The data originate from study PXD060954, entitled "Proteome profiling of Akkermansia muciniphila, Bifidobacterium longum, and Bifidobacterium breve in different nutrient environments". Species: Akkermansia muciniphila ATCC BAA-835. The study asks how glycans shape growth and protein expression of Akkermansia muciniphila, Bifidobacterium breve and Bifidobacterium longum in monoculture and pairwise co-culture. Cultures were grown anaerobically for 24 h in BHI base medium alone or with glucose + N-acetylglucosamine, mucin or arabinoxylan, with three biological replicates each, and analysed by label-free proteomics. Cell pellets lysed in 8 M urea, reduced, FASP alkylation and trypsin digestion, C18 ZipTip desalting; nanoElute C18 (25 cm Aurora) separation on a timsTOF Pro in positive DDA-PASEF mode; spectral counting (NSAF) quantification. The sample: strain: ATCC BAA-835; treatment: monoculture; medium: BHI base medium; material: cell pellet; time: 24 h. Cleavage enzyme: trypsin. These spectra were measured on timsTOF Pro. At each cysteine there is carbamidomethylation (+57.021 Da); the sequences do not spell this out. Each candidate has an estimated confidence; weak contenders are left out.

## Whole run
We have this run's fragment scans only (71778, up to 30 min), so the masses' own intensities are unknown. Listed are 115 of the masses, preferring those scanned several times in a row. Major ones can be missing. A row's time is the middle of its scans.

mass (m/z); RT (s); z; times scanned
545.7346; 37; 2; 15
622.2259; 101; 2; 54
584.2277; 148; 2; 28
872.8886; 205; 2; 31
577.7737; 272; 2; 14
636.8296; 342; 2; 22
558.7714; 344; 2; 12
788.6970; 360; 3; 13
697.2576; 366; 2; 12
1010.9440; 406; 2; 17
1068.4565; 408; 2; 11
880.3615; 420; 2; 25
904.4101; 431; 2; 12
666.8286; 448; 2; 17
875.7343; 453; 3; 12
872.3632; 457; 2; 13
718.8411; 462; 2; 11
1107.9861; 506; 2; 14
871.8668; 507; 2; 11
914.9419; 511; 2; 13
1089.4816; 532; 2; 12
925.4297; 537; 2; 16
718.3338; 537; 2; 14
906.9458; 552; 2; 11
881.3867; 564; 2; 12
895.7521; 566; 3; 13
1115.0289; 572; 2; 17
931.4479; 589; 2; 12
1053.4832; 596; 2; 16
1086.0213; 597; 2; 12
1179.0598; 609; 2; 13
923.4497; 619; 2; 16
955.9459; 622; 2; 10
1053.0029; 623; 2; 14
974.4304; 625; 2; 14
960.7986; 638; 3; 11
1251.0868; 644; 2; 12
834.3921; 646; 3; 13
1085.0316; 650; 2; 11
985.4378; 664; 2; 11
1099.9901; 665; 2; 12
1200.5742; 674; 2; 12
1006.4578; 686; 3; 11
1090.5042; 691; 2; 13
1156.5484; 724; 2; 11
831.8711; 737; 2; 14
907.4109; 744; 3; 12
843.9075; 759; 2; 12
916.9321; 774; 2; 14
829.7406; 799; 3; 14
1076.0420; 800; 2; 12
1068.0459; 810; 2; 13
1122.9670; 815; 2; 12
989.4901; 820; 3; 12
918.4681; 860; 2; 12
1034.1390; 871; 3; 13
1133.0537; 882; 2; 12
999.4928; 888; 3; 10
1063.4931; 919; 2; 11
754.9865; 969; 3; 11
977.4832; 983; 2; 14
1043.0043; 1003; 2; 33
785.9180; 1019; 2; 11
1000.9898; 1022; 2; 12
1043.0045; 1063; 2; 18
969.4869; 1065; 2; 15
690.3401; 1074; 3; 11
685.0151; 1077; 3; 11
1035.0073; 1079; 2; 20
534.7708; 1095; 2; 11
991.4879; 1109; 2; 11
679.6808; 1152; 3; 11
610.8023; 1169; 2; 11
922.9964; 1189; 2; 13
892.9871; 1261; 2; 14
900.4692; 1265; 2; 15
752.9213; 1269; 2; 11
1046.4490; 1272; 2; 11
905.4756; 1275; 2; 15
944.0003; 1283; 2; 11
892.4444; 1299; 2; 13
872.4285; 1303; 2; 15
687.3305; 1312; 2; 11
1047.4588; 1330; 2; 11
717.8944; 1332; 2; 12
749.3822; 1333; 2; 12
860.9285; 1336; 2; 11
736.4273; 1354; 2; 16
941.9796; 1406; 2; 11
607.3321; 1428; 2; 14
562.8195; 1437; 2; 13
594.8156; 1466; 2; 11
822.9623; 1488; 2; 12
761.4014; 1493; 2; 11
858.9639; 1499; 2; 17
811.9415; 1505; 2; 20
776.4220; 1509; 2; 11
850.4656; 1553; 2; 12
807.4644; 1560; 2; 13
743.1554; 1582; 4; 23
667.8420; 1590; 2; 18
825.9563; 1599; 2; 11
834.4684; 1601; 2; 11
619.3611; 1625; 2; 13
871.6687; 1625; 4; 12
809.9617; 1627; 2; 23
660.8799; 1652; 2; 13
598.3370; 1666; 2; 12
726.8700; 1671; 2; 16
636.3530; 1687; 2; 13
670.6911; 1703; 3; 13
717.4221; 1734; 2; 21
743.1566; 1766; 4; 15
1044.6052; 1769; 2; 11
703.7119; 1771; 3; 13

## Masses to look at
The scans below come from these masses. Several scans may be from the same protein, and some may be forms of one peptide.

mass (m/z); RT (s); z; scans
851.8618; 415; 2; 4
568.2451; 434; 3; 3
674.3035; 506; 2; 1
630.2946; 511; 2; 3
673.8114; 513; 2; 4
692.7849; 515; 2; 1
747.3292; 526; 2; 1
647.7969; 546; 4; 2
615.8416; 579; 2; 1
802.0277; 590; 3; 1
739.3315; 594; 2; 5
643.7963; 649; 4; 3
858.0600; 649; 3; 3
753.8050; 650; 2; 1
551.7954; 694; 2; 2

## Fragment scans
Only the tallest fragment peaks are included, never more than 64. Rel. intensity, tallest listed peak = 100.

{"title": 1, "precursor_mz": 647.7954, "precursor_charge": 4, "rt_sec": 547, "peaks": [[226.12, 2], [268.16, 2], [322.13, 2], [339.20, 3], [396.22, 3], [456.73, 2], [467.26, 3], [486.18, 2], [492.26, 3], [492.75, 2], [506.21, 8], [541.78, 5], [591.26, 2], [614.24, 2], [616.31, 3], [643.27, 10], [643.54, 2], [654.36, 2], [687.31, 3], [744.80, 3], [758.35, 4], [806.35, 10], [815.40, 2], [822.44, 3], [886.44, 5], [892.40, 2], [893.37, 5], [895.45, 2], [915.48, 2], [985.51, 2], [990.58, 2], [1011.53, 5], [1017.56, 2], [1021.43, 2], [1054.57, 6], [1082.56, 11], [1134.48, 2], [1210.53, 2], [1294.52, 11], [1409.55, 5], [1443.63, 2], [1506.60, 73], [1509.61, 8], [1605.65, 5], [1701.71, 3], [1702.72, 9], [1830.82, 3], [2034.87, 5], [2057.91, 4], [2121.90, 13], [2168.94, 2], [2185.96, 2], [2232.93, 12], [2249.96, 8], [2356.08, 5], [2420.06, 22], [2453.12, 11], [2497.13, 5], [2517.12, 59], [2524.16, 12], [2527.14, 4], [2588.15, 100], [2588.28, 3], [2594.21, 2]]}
Proposed sequence: APGLQSGM(ox)KPVPDSGEQSYHGCNR
Confidence in the match: 99%
Protein: Uncharacterized oxidoreductase YghA (Amuc_0777, B2UQ76)
Assignments:
506.21  y4
643.27  y5
322.13  y5²⁺
893.37  y7
1021.43  y8
1294.52  y11
1409.55  y12
1506.60  y13
1605.65  y14
1702.72  y15
1830.82  y16
2034.87  y18
2121.90  y19
2249.96  y20
2420.06  y22
1210.53  y22²⁺
2517.12  y23
226.12  b3
339.20  b4
467.26  b5
758.35  b8
886.44  b9
492.26  b10²⁺
1082.56  b11
541.78  b11²⁺
744.80  y13-H2O²⁺
2057.91  y19-CH4SO
2185.96  y20-CH4SO
2232.93  y20-NH3
2356.08  y22-CH4SO
2453.12  y23-CH4SO
822.44  b9-CH4SO
1054.57  a11
643.54  precursor-NH3⁴⁺
2588.15  precursor
268.16  internal-PGL
396.22  internal-PGLQ
486.18  internal-PDSGE
614.24  internal-PDSGEQ

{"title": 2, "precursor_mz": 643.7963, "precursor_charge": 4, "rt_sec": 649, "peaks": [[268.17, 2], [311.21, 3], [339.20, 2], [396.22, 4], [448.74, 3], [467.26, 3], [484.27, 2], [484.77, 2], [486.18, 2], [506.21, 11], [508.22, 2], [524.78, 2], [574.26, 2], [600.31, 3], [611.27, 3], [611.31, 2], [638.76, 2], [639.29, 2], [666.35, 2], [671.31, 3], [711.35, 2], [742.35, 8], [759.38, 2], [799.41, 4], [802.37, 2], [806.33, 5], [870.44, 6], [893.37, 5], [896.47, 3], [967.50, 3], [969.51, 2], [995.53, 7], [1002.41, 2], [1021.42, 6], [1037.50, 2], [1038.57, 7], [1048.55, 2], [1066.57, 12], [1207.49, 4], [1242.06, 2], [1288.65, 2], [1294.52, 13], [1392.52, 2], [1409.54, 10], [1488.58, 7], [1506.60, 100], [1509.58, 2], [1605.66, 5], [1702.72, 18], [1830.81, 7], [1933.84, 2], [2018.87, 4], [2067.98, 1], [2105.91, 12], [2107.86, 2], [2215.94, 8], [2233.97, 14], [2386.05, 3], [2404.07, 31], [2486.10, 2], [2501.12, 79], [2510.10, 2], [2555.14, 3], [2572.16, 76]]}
Against scan 1, the neutral mass is about 16.00 Da lighter. Shared peaks include that scan's y7, y8, y11, y12, y13, y14, y15 and y16. Shifted by that mass: scan 1's b8 to 742.35, b9 to 870.44, b11 to 1066.57, y18 to 2018.87, y19 to 2105.91.
Proposed sequence: APGLQSGMKPVPDSGEQSYHGCNR
Confidence in the match: 99%
Protein: Uncharacterized oxidoreductase YghA (Amuc_0777, B2UQ76)
Assignments:
506.21  y4
806.33  y6
893.37  y7
1021.42  y8
1207.49  y10
1294.52  y11
1409.54  y12
1506.60  y13
1605.66  y14
1702.72  y15
1830.81  y16
2018.87  y18
2105.91  y19
2233.97  y20
2404.07  y22
2501.12  y23
339.20  b4
467.26  b5
611.31  b7
742.35  b8
870.44  b9
967.50  b10
1066.57  b11
638.76  y11-H2O²⁺
1392.52  y12-NH3
1488.58  y13-H2O
2215.94  y20-H2O
2386.05  y22-H2O
1242.06  y23-H2O²⁺
1048.55  b11-H2O
524.78  b11-H2O²⁺
311.21  a4
1038.57  a11
639.29  precursor-H2O⁴⁺
2572.16  precursor
268.17  internal-PGL
396.22  internal-PGLQ
486.18  internal-PDSGE

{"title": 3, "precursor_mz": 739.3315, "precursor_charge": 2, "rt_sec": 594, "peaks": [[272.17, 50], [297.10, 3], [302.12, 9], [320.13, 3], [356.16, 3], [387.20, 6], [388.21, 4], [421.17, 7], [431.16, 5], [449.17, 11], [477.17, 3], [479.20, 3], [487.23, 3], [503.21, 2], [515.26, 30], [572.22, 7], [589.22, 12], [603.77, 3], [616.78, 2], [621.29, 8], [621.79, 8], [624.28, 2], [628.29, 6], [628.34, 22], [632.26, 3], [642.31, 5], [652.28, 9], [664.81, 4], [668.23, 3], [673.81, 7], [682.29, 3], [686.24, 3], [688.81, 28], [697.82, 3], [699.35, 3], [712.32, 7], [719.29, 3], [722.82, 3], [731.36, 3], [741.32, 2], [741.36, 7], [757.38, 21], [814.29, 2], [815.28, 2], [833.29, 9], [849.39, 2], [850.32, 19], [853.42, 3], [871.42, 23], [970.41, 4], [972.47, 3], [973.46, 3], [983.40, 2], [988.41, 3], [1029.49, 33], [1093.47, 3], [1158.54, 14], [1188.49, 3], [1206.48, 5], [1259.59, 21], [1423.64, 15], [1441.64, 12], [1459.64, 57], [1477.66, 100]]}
Proposed sequence: MSTEGTNEIQDPR
Confidence in the match: 99%
Protein: Uncharacterized oxidoreductase YghA (Amuc_0777, B2UQ76)
Assignments:
272.17  y2
387.20  y3
515.26  y4
628.34  y5
757.38  y6
871.42  y7
972.47  y8
1029.49  y9
1158.54  y10
1259.59  y11
673.81  y12²⁺
320.13  b3
449.17  b4
850.32  b8
1206.48  b11
853.42  y7-H2O
621.29  y11-H2O²⁺
621.79  y11-NH3²⁺
664.81  y12-H2O²⁺
302.12  b3-H2O
431.16  b4-H2O
589.22  b6-H2O
833.29  b8-NH3
1188.49  b11-H2O
421.17  a4
1477.66  precursor

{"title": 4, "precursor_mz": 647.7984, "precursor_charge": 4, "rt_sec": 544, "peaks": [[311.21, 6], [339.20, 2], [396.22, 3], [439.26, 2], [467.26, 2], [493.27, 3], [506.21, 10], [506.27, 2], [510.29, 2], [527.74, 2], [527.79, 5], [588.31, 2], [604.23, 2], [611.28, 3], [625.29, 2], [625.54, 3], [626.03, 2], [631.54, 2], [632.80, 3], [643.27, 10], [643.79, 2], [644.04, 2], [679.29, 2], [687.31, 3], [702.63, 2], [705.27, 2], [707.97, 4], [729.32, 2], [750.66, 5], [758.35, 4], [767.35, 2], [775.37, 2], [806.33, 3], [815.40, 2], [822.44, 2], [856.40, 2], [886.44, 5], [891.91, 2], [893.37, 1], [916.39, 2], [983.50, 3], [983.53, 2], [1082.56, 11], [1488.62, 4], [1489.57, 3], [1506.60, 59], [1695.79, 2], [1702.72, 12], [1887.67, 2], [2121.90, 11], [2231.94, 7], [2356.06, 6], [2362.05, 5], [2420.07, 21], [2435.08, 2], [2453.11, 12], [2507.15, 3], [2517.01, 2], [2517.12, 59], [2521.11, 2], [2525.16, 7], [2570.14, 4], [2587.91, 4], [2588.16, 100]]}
Same precursor as scan 1 and at about the same time. Recurring here: scan 1's y4, y5, y7, y13, y15, y19, y22 and y23.
Proposed sequence: APGLQSGM(ox)KPVPDSGEQSYHGCNR
Confidence in the match: 90%
Protein: Uncharacterized oxidoreductase YghA (Amuc_0777, B2UQ76)
Assignments:
506.21  y4
643.27  y5
806.33  y6
893.37  y7
705.27  y12²⁺
1506.60  y13
1702.72  y15
2121.90  y19
707.97  y19³⁺
750.66  y20³⁺
2420.07  y22
2517.12  y23
339.20  b4
467.26  b5
758.35  b8
886.44  b9
983.50  b10
1082.56  b11
1695.79  b17
891.91  b18²⁺
1489.57  y13-NH3
2231.94  y20-H2O
2356.06  y22-CH4SO
2453.11  y23-CH4SO
822.44  b9-CH4SO
775.37  b16-H2O²⁺
311.21  a4
439.26  a5
2588.16  precursor
396.22  internal-PGLQ

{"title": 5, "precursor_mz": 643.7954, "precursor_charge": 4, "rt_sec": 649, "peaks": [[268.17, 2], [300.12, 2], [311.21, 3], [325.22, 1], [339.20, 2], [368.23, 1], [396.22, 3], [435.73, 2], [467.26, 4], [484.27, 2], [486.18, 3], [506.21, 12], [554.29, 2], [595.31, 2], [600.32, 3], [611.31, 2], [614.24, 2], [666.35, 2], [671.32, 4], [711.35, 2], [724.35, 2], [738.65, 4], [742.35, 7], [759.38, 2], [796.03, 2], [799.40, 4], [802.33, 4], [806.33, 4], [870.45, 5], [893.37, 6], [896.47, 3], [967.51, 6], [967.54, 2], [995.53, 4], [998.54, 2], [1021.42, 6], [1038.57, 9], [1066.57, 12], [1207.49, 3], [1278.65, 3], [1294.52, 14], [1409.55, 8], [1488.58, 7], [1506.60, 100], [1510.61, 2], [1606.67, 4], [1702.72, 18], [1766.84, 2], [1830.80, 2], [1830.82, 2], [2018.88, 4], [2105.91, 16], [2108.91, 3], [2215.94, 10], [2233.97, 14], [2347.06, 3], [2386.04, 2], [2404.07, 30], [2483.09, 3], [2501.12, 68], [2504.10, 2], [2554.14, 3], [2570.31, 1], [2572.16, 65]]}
The same precursor as scan 2 and at about the same time. Recurring here: scan 2's y13, y15, y16, y18, y19, y20, y22 and y23.
Proposed sequence: APGLQSGMKPVPDSGEQSYHGCNR
Confidence in the match: 99%
Protein: Uncharacterized oxidoreductase YghA (Amuc_0777, B2UQ76)
Assignments:
506.21  y4
806.33  y6
893.37  y7
1021.42  y8
1207.49  y10
1294.52  y11
1409.55  y12
1506.60  y13
1702.72  y15
1830.82  y16
2018.88  y18
2105.91  y19
2233.97  y20
2347.06  y21
2404.07  y22
2501.12  y23
339.20  b4
467.26  b5
554.29  b6
611.31  b7
742.35  b8
870.45  b9
435.73  b9²⁺
967.51  b10
1066.57  b11
1278.65  b13
1766.84  b18
1488.58  y13-H2O
2215.94  y20-H2O
2386.04  y22-H2O
311.21  a4
1038.57  a11
2572.16  precursor
268.17  internal-PGL
325.22  internal-KPV
396.22  internal-PGLQ
486.18  internal-PDSGE
614.24  internal-PDSGEQ

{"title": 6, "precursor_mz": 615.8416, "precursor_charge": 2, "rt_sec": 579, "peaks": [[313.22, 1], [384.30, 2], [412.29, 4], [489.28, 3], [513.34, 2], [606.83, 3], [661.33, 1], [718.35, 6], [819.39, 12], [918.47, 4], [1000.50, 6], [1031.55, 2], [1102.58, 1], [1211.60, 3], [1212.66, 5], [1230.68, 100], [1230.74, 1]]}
Proposed sequence: KALVTGGDSGIGR
Confidence in the match: 99%
Protein: Uncharacterized oxidoreductase YghA (Amuc_0777, B2UQ76)
Assignments:
489.28  y5
661.33  y7
718.35  y8
819.39  y9
918.47  y10
1031.55  y11
1102.58  y12
313.22  b3
412.29  b4
513.34  b5
384.30  a4
606.83  precursor-H2O²⁺
1230.68  precursor

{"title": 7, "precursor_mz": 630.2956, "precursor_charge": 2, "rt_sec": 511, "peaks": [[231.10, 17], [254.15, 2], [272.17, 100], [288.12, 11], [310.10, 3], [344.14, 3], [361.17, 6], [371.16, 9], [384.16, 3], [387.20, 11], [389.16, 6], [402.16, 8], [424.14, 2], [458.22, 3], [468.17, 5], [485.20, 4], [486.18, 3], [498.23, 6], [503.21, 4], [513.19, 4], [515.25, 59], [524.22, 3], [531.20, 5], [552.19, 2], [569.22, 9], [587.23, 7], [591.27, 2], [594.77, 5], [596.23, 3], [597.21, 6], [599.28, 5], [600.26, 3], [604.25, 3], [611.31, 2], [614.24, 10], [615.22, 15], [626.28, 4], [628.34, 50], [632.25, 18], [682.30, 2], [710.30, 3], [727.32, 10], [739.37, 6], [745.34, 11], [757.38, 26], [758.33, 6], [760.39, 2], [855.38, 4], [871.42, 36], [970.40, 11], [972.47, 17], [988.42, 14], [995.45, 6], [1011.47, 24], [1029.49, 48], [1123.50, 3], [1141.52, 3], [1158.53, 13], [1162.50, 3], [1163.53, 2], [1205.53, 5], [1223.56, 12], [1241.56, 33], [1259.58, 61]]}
Compared with scan 3, this peptide measures about 218.07 Da lighter. Shared peaks include that scan's y3, y4, y5, y6, y7, y8, y9 and y10. Shifted by that mass: scan 3's b4 to 231.10 (b2 here), b8 to 632.25 (b6 here), b11 to 988.42 (b9 here).
Proposed sequence: TEGTNEIQDPR
Confidence in the match: 99%
Protein: Uncharacterized oxidoreductase YghA (Amuc_0777, B2UQ76)
Assignments:
272.17  y2
387.20  y3
515.25  y4
628.34  y5
757.38  y6
871.42  y7
972.47  y8
1029.49  y9
1158.53  y10
231.10  b2
288.12  b3
389.16  b4
503.21  b5
632.25  b6
745.34  b7
988.42  b9
498.23  y4-NH3
611.31  y5-NH3
739.37  y6-H2O
1011.47  y9-H2O
1141.52  y10-NH3
371.16  b4-H2O
485.20  b5-H2O
486.18  b5-NH3
614.24  b6-H2O
615.22  b6-NH3
727.32  b7-H2O
855.38  b8-H2O
970.40  b9-H2O
361.17  a4
1259.58  precursor
402.16  internal-EGTN
458.22  internal-TNEI

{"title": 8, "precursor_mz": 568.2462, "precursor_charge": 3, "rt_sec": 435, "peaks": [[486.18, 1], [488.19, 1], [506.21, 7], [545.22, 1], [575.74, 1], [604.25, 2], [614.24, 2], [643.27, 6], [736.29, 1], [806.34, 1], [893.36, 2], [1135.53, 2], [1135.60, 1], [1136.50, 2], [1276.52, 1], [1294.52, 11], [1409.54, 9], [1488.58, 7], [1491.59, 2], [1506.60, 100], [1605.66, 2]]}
Against scan 5, this peptide measures about 869.44 Da lighter. The peaks in common include that scan's y4, y7, y11, y12 and y13.
Proposed sequence: PVPDSGEQSYHGCNR
Confidence in the match: 99%
Protein: Uncharacterized oxidoreductase YghA (Amuc_0777, B2UQ76)
Assignments:
506.21  y4
643.27  y5
893.36  y7
604.25  y10²⁺
1294.52  y11
1409.54  y12
1506.60  y13
1605.66  y14
1488.58  y13-H2O
486.18  internal-PDSGE
614.24  internal-PDSGEQ

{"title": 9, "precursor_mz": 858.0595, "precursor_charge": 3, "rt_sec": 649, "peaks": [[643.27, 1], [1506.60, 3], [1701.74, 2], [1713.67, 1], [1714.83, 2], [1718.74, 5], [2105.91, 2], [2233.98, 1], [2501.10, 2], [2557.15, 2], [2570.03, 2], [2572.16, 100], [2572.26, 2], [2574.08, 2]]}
The same neutral mass as scan 2, in a different charge state and at about the same time. Shared peaks include scan 2's y13, y19, y20 and y23.
Proposed sequence: APGLQSGMKPVPDSGEQSYHGCNR
Confidence in the match: 60%
Protein: Uncharacterized oxidoreductase YghA (Amuc_0777, B2UQ76), if the peptide is right
Assignments:
643.27  y5
1506.60  y13
2105.91  y19
2233.98  y20
2501.10  y23
2572.16  precursor

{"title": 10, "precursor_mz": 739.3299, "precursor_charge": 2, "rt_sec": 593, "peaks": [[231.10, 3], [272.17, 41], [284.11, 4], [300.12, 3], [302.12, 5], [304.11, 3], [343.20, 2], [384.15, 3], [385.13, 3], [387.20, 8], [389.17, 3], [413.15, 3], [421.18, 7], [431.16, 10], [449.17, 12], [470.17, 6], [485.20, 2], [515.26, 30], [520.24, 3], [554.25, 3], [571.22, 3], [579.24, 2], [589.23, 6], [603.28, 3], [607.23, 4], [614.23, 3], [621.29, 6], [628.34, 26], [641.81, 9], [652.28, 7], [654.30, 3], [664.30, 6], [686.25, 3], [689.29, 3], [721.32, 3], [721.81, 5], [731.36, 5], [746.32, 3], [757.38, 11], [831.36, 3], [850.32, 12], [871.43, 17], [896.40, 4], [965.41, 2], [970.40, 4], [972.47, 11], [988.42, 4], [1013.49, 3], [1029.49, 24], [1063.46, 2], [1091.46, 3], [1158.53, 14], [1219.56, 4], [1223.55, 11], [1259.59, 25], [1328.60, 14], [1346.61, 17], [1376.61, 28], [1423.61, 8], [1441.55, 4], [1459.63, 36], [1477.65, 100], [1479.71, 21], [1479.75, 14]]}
Same precursor as scan 3 and at about the same time. Shared peaks include that scan's y4, y5, y6, y7, y8, y9, y10 and y11.
Proposed sequence: MSTEGTNEIQDPR
Confidence in the match: 99%
Protein: Uncharacterized oxidoreductase YghA (Amuc_0777, B2UQ76)
Assignments:
272.17  y2
387.20  y3
515.26  y4
628.34  y5
757.38  y6
871.43  y7
972.47  y8
1029.49  y9
1158.53  y10
1259.59  y11
1346.61  y12
449.17  b4
607.23  b6
850.32  b8
1091.46  b10
621.29  y11-H2O²⁺
1328.60  y12-H2O
431.16  b4-H2O
589.23  b6-H2O
421.18  a4
1063.46  a10
1477.65  precursor
231.10  internal-TE

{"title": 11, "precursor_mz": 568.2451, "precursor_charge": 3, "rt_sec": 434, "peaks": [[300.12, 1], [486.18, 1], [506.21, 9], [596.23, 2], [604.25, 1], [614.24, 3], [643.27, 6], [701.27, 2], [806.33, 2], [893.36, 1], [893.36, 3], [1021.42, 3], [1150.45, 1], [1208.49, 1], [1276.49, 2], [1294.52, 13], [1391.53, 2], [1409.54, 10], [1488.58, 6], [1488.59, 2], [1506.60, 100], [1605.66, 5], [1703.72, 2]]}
The same precursor as scan 8 and at about the same time. Shared peaks include that scan's y4, y5, y7, y10²⁺, y11, y12, y13 and y14.
Proposed sequence: PVPDSGEQSYHGCNR
Confidence in the match: 99%
Protein: Uncharacterized oxidoreductase YghA (Amuc_0777, B2UQ76)
Assignments:
506.21  y4
643.27  y5
806.33  y6
893.36  y7
1021.42  y8
1150.45  y9
604.25  y10²⁺
1294.52  y11
1409.54  y12
1506.60  y13
1605.66  y14
1391.53  y12-H2O
1488.59  y13-H2O
614.24  internal-PDSGEQ

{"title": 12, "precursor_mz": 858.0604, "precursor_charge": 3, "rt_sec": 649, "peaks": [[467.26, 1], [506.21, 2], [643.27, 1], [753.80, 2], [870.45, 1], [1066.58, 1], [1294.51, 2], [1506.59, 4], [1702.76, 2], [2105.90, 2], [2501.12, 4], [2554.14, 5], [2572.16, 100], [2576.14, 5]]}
Same neutral mass as scan 2, at another charge and at about the same time. Recurring here: scan 2's b5, b9, b11, y4, y11, y13, y19 and y23.
Proposed sequence: APGLQSGMKPVPDSGEQSYHGCNR
Confidence in the match: 90%
Protein: Uncharacterized oxidoreductase YghA (Amuc_0777, B2UQ76)
Assignments:
506.21  y4
643.27  y5
1294.51  y11
1506.59  y13
753.80  y13²⁺
2105.90  y19
2501.12  y23
467.26  b5
870.45  b9
1066.58  b11
2572.16  precursor

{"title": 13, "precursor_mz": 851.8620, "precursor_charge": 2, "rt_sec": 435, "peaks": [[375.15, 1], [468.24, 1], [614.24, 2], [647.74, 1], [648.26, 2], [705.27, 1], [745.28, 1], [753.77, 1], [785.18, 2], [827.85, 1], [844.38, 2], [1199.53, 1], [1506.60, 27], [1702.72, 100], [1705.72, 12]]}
Proposed sequence: PVPDSGEQSYHGCNR
Confidence in the match: 60%
Protein: Uncharacterized oxidoreductase YghA (Amuc_0777, B2UQ76), if the peptide is right
Assignments:
705.27  y12²⁺
1506.60  y13
1702.72  precursor

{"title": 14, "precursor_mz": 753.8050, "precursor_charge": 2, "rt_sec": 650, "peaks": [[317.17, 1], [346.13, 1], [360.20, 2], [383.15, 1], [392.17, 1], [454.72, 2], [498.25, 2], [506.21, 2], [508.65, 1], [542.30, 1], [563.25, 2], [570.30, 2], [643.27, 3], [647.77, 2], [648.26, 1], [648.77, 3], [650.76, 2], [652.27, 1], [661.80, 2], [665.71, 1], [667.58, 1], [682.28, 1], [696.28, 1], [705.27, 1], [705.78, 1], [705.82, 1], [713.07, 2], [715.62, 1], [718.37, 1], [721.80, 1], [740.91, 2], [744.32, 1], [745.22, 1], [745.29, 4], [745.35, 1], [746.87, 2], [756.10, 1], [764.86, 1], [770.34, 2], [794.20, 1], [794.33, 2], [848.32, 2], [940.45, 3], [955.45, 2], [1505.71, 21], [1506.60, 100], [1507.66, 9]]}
Against scan 4, the neutral mass is about 1081.57 Da lighter. Shared peaks include scan 4's y4, y5 and y12²⁺.
Proposed sequence: PDSGEQSYHGCNR
Confidence in the match: 65%
Protein: Uncharacterized oxidoreductase YghA (Amuc_0777, B2UQ76), if the peptide is right
Assignments:
506.21  y4
643.27  y5
647.77  y11²⁺
705.27  y12²⁺
696.28  y12-H2O²⁺
745.29  precursor-NH3²⁺
1506.60  precursor

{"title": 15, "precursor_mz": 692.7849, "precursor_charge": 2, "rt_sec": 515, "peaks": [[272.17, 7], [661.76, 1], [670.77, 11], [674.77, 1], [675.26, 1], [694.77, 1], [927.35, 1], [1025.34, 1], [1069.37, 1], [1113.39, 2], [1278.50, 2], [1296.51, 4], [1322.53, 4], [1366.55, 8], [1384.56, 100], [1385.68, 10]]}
Proposed sequence: unassigned

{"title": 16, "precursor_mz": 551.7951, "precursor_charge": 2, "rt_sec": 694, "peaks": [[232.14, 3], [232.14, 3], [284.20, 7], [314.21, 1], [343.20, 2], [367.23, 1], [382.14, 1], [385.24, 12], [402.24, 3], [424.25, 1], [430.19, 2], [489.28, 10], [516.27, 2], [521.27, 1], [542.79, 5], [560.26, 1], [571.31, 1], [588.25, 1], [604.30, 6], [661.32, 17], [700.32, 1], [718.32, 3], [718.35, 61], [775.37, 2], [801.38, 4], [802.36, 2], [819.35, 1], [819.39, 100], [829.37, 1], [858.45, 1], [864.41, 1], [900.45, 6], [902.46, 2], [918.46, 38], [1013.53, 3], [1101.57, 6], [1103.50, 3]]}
Against scan 6, this peptide measures about 128.09 Da lighter. The peaks in common include scan 6's y5, y7, y8, y9 and y10. Moved by the same mass: that scan's b4 to 284.20 (b3 here), b5 to 385.24 (b4 here).
Proposed sequence: ALVTGGDSGIGR
Confidence in the match: 99%
Protein: Uncharacterized oxidoreductase YghA (Amuc_0777, B2UQ76)
Assignments:
232.14  y2
402.24  y4
489.28  y5
604.30  y6
661.32  y7
718.35  y8
819.39  y9
918.46  y10
516.27  y11²⁺
284.20  b3
385.24  b4
801.38  y9-H2O
802.36  y9-NH3
900.45  y10-H2O
1013.53  y11-H2O
367.23  b4-H2O
424.25  b5-H2O
542.79  precursor-H2O²⁺
314.21  internal-LVT

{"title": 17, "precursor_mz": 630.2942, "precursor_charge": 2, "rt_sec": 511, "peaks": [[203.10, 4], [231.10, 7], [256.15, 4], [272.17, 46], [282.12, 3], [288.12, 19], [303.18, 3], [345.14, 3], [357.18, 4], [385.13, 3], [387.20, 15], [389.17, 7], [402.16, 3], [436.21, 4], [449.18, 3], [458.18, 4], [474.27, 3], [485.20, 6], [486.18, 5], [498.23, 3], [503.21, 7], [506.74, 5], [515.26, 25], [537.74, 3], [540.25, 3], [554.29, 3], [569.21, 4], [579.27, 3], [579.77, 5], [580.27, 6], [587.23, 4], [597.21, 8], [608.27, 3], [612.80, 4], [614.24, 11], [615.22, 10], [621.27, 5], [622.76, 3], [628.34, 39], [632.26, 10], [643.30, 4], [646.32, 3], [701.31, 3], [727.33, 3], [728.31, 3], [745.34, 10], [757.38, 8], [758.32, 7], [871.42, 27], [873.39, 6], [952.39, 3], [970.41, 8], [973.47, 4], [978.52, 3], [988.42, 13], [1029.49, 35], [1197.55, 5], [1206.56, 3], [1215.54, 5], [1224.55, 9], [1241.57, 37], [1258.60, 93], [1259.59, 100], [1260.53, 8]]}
Same precursor as scan 7 and at about the same time. The peaks in common include scan 7's b9, y2, y3, y4, y5, y6, y7 and y9.
Proposed sequence: TEGTNEIQDPR
Confidence in the match: 99%
Protein: Uncharacterized oxidoreductase YghA (Amuc_0777, B2UQ76)
Assignments:
272.17  y2
387.20  y3
515.26  y4
628.34  y5
757.38  y6
871.42  y7
436.21  y7²⁺
1029.49  y9
579.77  y10²⁺
231.10  b2
288.12  b3
389.17  b4
503.21  b5
632.26  b6
745.34  b7
873.39  b8
988.42  b9
498.23  y4-NH3
506.74  y9-NH3²⁺
485.20  b5-H2O
486.18  b5-NH3
614.24  b6-H2O
615.22  b6-NH3
727.33  b7-H2O
728.31  b7-NH3
970.41  b9-H2O
203.10  a2
1259.59  precursor
345.14  internal-TNE
357.18  internal-NEI
402.16  internal-EGTN
580.27  y10²⁺ iso1

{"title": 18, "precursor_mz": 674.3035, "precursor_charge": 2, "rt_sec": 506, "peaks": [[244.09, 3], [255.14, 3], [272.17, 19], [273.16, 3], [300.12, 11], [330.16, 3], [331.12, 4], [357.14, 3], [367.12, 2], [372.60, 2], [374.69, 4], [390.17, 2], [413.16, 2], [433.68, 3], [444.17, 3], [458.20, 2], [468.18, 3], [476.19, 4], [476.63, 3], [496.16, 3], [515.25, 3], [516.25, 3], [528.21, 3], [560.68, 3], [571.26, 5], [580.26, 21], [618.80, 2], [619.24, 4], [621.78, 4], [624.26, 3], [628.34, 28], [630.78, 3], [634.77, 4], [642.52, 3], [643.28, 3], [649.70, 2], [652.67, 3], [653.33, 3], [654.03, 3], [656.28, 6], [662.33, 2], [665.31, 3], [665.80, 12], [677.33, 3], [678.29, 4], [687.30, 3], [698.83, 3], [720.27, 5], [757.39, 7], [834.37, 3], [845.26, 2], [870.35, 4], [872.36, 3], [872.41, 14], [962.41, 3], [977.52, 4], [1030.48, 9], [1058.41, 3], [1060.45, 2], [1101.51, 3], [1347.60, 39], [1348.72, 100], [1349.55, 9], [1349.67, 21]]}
Compared with scan 7, the neutral mass is about 88.02 Da heavier. The peaks in common include scan 7's y2, y5 and y6. Shifted by that mass: scan 7's b6 to 720.27 (b7 here).
Proposed sequence: STEGTN(deam)EIQDPR
Confidence in the match: 99%
Protein: Uncharacterized oxidoreductase YghA (Amuc_0777, B2UQ76)
Assignments:
272.17  y2
628.34  y5
757.39  y6
872.41  y7
1030.48  y9
580.26  y10²⁺
630.78  y11²⁺
476.19  b5
720.27  b7
255.14  y2-NH3
571.26  y10-H2O²⁺
621.78  y11-H2O²⁺
300.12  b3-H2O
357.14  b4-H2O
458.20  b5-H2O
1058.41  b10-H2O
665.31  precursor-H2O²⁺
665.80  precursor-NH3²⁺
1347.60  precursor

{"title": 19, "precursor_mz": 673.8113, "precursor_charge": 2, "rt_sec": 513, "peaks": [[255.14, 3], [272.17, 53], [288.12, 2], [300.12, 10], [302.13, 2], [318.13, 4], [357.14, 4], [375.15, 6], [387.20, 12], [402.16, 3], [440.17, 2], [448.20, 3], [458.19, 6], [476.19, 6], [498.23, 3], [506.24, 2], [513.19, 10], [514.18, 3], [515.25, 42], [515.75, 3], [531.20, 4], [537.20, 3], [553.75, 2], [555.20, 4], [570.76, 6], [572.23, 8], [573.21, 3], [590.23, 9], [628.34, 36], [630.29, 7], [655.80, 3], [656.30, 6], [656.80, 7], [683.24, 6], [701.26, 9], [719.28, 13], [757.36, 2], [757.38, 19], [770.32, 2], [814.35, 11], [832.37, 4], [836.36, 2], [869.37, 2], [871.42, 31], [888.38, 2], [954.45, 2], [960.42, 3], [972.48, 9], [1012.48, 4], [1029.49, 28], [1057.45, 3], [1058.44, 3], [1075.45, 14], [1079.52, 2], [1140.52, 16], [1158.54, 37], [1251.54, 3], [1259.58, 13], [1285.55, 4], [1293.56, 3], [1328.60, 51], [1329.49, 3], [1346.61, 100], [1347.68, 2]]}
Relative to scan 18, the neutral mass is about 0.98 Da lighter. Shared peaks include that scan's b5, y2, y5 and y6. Shifted by that mass, divided by the ion's charge: that scan's b7 to 719.28, y7 to 871.42, y9 to 1029.49, y11²⁺ to 630.29.
Proposed sequence: STEGTNEIQDPR
Confidence in the match: 99%
Protein: Uncharacterized oxidoreductase YghA (Amuc_0777, B2UQ76)
Assignments:
272.17  y2
387.20  y3
515.25  y4
628.34  y5
757.38  y6
871.42  y7
972.48  y8
1029.49  y9
1158.54  y10
1259.58  y11
630.29  y11²⁺
318.13  b3
375.15  b4
476.19  b5
590.23  b6
719.28  b7
832.37  b8
960.42  b9
1075.45  b10
255.14  y2-NH3
498.23  y4-NH3
954.45  y8-H2O
1012.48  y9-NH3
506.24  y9-H2O²⁺
1140.52  y10-H2O
570.76  y10-H2O²⁺
300.12  b3-H2O
357.14  b4-H2O
458.19  b5-H2O
572.23  b6-H2O
573.21  b6-NH3
701.26  b7-H2O
814.35  b8-H2O
1057.45  b10-H2O
1058.44  b10-NH3
448.20  a5
1346.61  precursor
288.12  internal-TEG
402.16  internal-EGTN

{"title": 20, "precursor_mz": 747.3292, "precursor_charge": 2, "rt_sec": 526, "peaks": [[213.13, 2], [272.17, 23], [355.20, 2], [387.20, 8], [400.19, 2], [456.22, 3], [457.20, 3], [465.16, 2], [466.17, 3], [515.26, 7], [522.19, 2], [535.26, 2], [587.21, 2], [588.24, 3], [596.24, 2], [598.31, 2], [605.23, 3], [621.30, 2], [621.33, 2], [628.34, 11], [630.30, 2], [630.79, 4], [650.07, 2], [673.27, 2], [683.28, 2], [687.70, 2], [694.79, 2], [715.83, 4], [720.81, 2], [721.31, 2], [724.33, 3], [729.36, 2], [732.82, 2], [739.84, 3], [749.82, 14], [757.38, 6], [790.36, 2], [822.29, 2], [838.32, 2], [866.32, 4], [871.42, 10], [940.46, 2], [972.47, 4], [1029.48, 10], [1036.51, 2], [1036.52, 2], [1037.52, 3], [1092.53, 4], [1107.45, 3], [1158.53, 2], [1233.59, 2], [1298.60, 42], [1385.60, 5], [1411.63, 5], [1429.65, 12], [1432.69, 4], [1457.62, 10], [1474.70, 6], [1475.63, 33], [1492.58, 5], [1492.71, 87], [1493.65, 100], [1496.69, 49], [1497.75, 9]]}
Against scan 3, the neutral mass is about 16.00 Da heavier. Shared peaks include scan 3's y3, y4, y5, y6, y7, y8, y9 and y10. Moved by the same mass: scan 3's b4 to 465.16, b8 to 866.32.
Proposed sequence: M(ox)STEGTNEIQDPR
Confidence in the match: 99%
Protein: Uncharacterized oxidoreductase YghA (Amuc_0777, B2UQ76)
Assignments:
272.17  y2
387.20  y3
515.26  y4
628.34  y5
757.38  y6
871.42  y7
972.47  y8
1029.48  y9
1158.53  y10
630.30  y11²⁺
465.16  b4
522.19  b5
866.32  b8
1107.45  b10
621.30  y11-H2O²⁺
605.23  b6-H2O
838.32  a8
1493.65  precursor

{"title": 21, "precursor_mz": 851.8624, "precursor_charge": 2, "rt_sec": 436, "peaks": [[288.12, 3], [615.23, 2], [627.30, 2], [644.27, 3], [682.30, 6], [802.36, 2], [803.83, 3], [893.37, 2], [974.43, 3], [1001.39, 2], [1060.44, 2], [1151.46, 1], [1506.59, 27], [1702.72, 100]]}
Proposed sequence: PVPDSGEQSYHGCNR
Confidence in the match: 85%
Protein: Uncharacterized oxidoreductase YghA (Amuc_0777, B2UQ76)
Assignments:
893.37  y7
1506.59  y13
682.30  b7
1060.44  b10
1702.72  precursor

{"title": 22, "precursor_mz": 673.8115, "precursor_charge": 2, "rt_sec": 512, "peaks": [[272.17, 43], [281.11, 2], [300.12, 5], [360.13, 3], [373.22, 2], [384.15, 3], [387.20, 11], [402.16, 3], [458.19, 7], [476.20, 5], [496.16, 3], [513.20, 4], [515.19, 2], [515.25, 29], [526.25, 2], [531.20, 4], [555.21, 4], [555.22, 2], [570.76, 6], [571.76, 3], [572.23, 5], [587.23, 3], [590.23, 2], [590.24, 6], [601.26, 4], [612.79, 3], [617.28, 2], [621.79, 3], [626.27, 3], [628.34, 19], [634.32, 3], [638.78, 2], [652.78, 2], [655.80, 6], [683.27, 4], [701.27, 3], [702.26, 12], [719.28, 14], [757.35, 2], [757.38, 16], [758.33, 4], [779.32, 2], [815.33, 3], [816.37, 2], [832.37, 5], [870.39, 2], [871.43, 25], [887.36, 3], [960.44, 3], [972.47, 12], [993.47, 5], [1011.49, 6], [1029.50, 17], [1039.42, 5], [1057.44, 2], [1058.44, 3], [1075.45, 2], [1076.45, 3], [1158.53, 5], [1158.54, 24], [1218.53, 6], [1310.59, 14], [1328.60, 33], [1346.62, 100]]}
Same precursor as scan 19 and at about the same time. Shared peaks include that scan's y3, y4, y5, y6, y7, y8, y9 and y10.
Proposed sequence: STEGTNEIQDPR
Confidence in the match: 99%
Protein: Uncharacterized oxidoreductase YghA (Amuc_0777, B2UQ76)
Assignments:
272.17  y2
387.20  y3
515.25  y4
628.34  y5
757.38  y6
871.43  y7
972.47  y8
1029.50  y9
1158.54  y10
476.20  b5
590.24  b6
719.28  b7
832.37  b8
960.44  b9
1075.45  b10
1011.49  y9-H2O
570.76  y10-H2O²⁺
300.12  b3-H2O
458.19  b5-H2O
572.23  b6-H2O
701.27  b7-H2O
702.26  b7-NH3
815.33  b8-NH3
1057.44  b10-H2O
1346.62  precursor
402.16  internal-EGTN
1058.44  b10-H2O iso1
1076.45  b10 iso1

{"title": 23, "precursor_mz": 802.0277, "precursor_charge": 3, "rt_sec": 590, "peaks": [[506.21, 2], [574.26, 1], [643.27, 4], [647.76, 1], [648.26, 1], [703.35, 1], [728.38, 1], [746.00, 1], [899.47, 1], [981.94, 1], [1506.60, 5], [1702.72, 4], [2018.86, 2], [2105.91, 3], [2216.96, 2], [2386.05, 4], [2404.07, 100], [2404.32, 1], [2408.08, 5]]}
Relative to scan 5, this peptide measures about 168.09 Da lighter. The peaks in common include scan 5's y13, y15, y18 and y19. Moved by the same mass: scan 5's b8 to 574.26 (b6 here).
Proposed sequence: GLQSGMKPVPDSGEQSYHGCNR
Confidence in the match: 90%
Protein: Uncharacterized oxidoreductase YghA (Amuc_0777, B2UQ76)
Assignments:
643.27  y5
647.76  y11²⁺
1506.60  y13
1702.72  y15
2018.86  y18
2105.91  y19
574.26  b6
2216.96  y20-NH3
2404.07  precursor
648.26  y11²⁺ iso1

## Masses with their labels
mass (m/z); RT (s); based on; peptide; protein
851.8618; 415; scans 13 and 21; PVPDSGEQSYHGCNR; Uncharacterized oxidoreductase YghA (B2UQ76)
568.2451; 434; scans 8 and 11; PVPDSGEQSYHGCNR; Uncharacterized oxidoreductase YghA (B2UQ76)
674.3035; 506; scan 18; STEGTN(deam)EIQDPR; Uncharacterized oxidoreductase YghA (B2UQ76)
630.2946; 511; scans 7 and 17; TEGTNEIQDPR; Uncharacterized oxidoreductase YghA (B2UQ76)
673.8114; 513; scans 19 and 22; STEGTNEIQDPR; Uncharacterized oxidoreductase YghA (B2UQ76)
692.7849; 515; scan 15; unknown; -
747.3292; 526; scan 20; M(ox)STEGTNEIQDPR; Uncharacterized oxidoreductase YghA (B2UQ76)
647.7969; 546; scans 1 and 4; APGLQSGM(ox)KPVPDSGEQSYHGCNR; Uncharacterized oxidoreductase YghA (B2UQ76)
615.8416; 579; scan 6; KALVTGGDSGIGR; Uncharacterized oxidoreductase YghA (B2UQ76)
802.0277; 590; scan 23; GLQSGMKPVPDSGEQSYHGCNR; Uncharacterized oxidoreductase YghA (B2UQ76)
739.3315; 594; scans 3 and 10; MSTEGTNEIQDPR; Uncharacterized oxidoreductase YghA (B2UQ76)
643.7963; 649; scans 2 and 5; APGLQSGMKPVPDSGEQSYHGCNR; Uncharacterized oxidoreductase YghA (B2UQ76)
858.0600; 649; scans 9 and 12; APGLQSGMKPVPDSGEQSYHGCNR; Uncharacterized oxidoreductase YghA (B2UQ76)
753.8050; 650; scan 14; PDSGEQSYHGCNR (uncertain); Uncharacterized oxidoreductase YghA (B2UQ76), if the peptide is right
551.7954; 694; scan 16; ALVTGGDSGIGR; Uncharacterized oxidoreductase YghA (B2UQ76)

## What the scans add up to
- Scans 1, 2, 3, 4, 5, 6, 7, 8, 10, 11, 12, 16, 17, 18, 19, 20, 21, 22 and 23: 8 peptides of Uncharacterized oxidoreductase YghA (Amuc_0777, B2UQ76). These scans cover residues 1-13, 28-51 and 56-68 of its 299 residues. Scans 9, 13 and 14 may belong here too.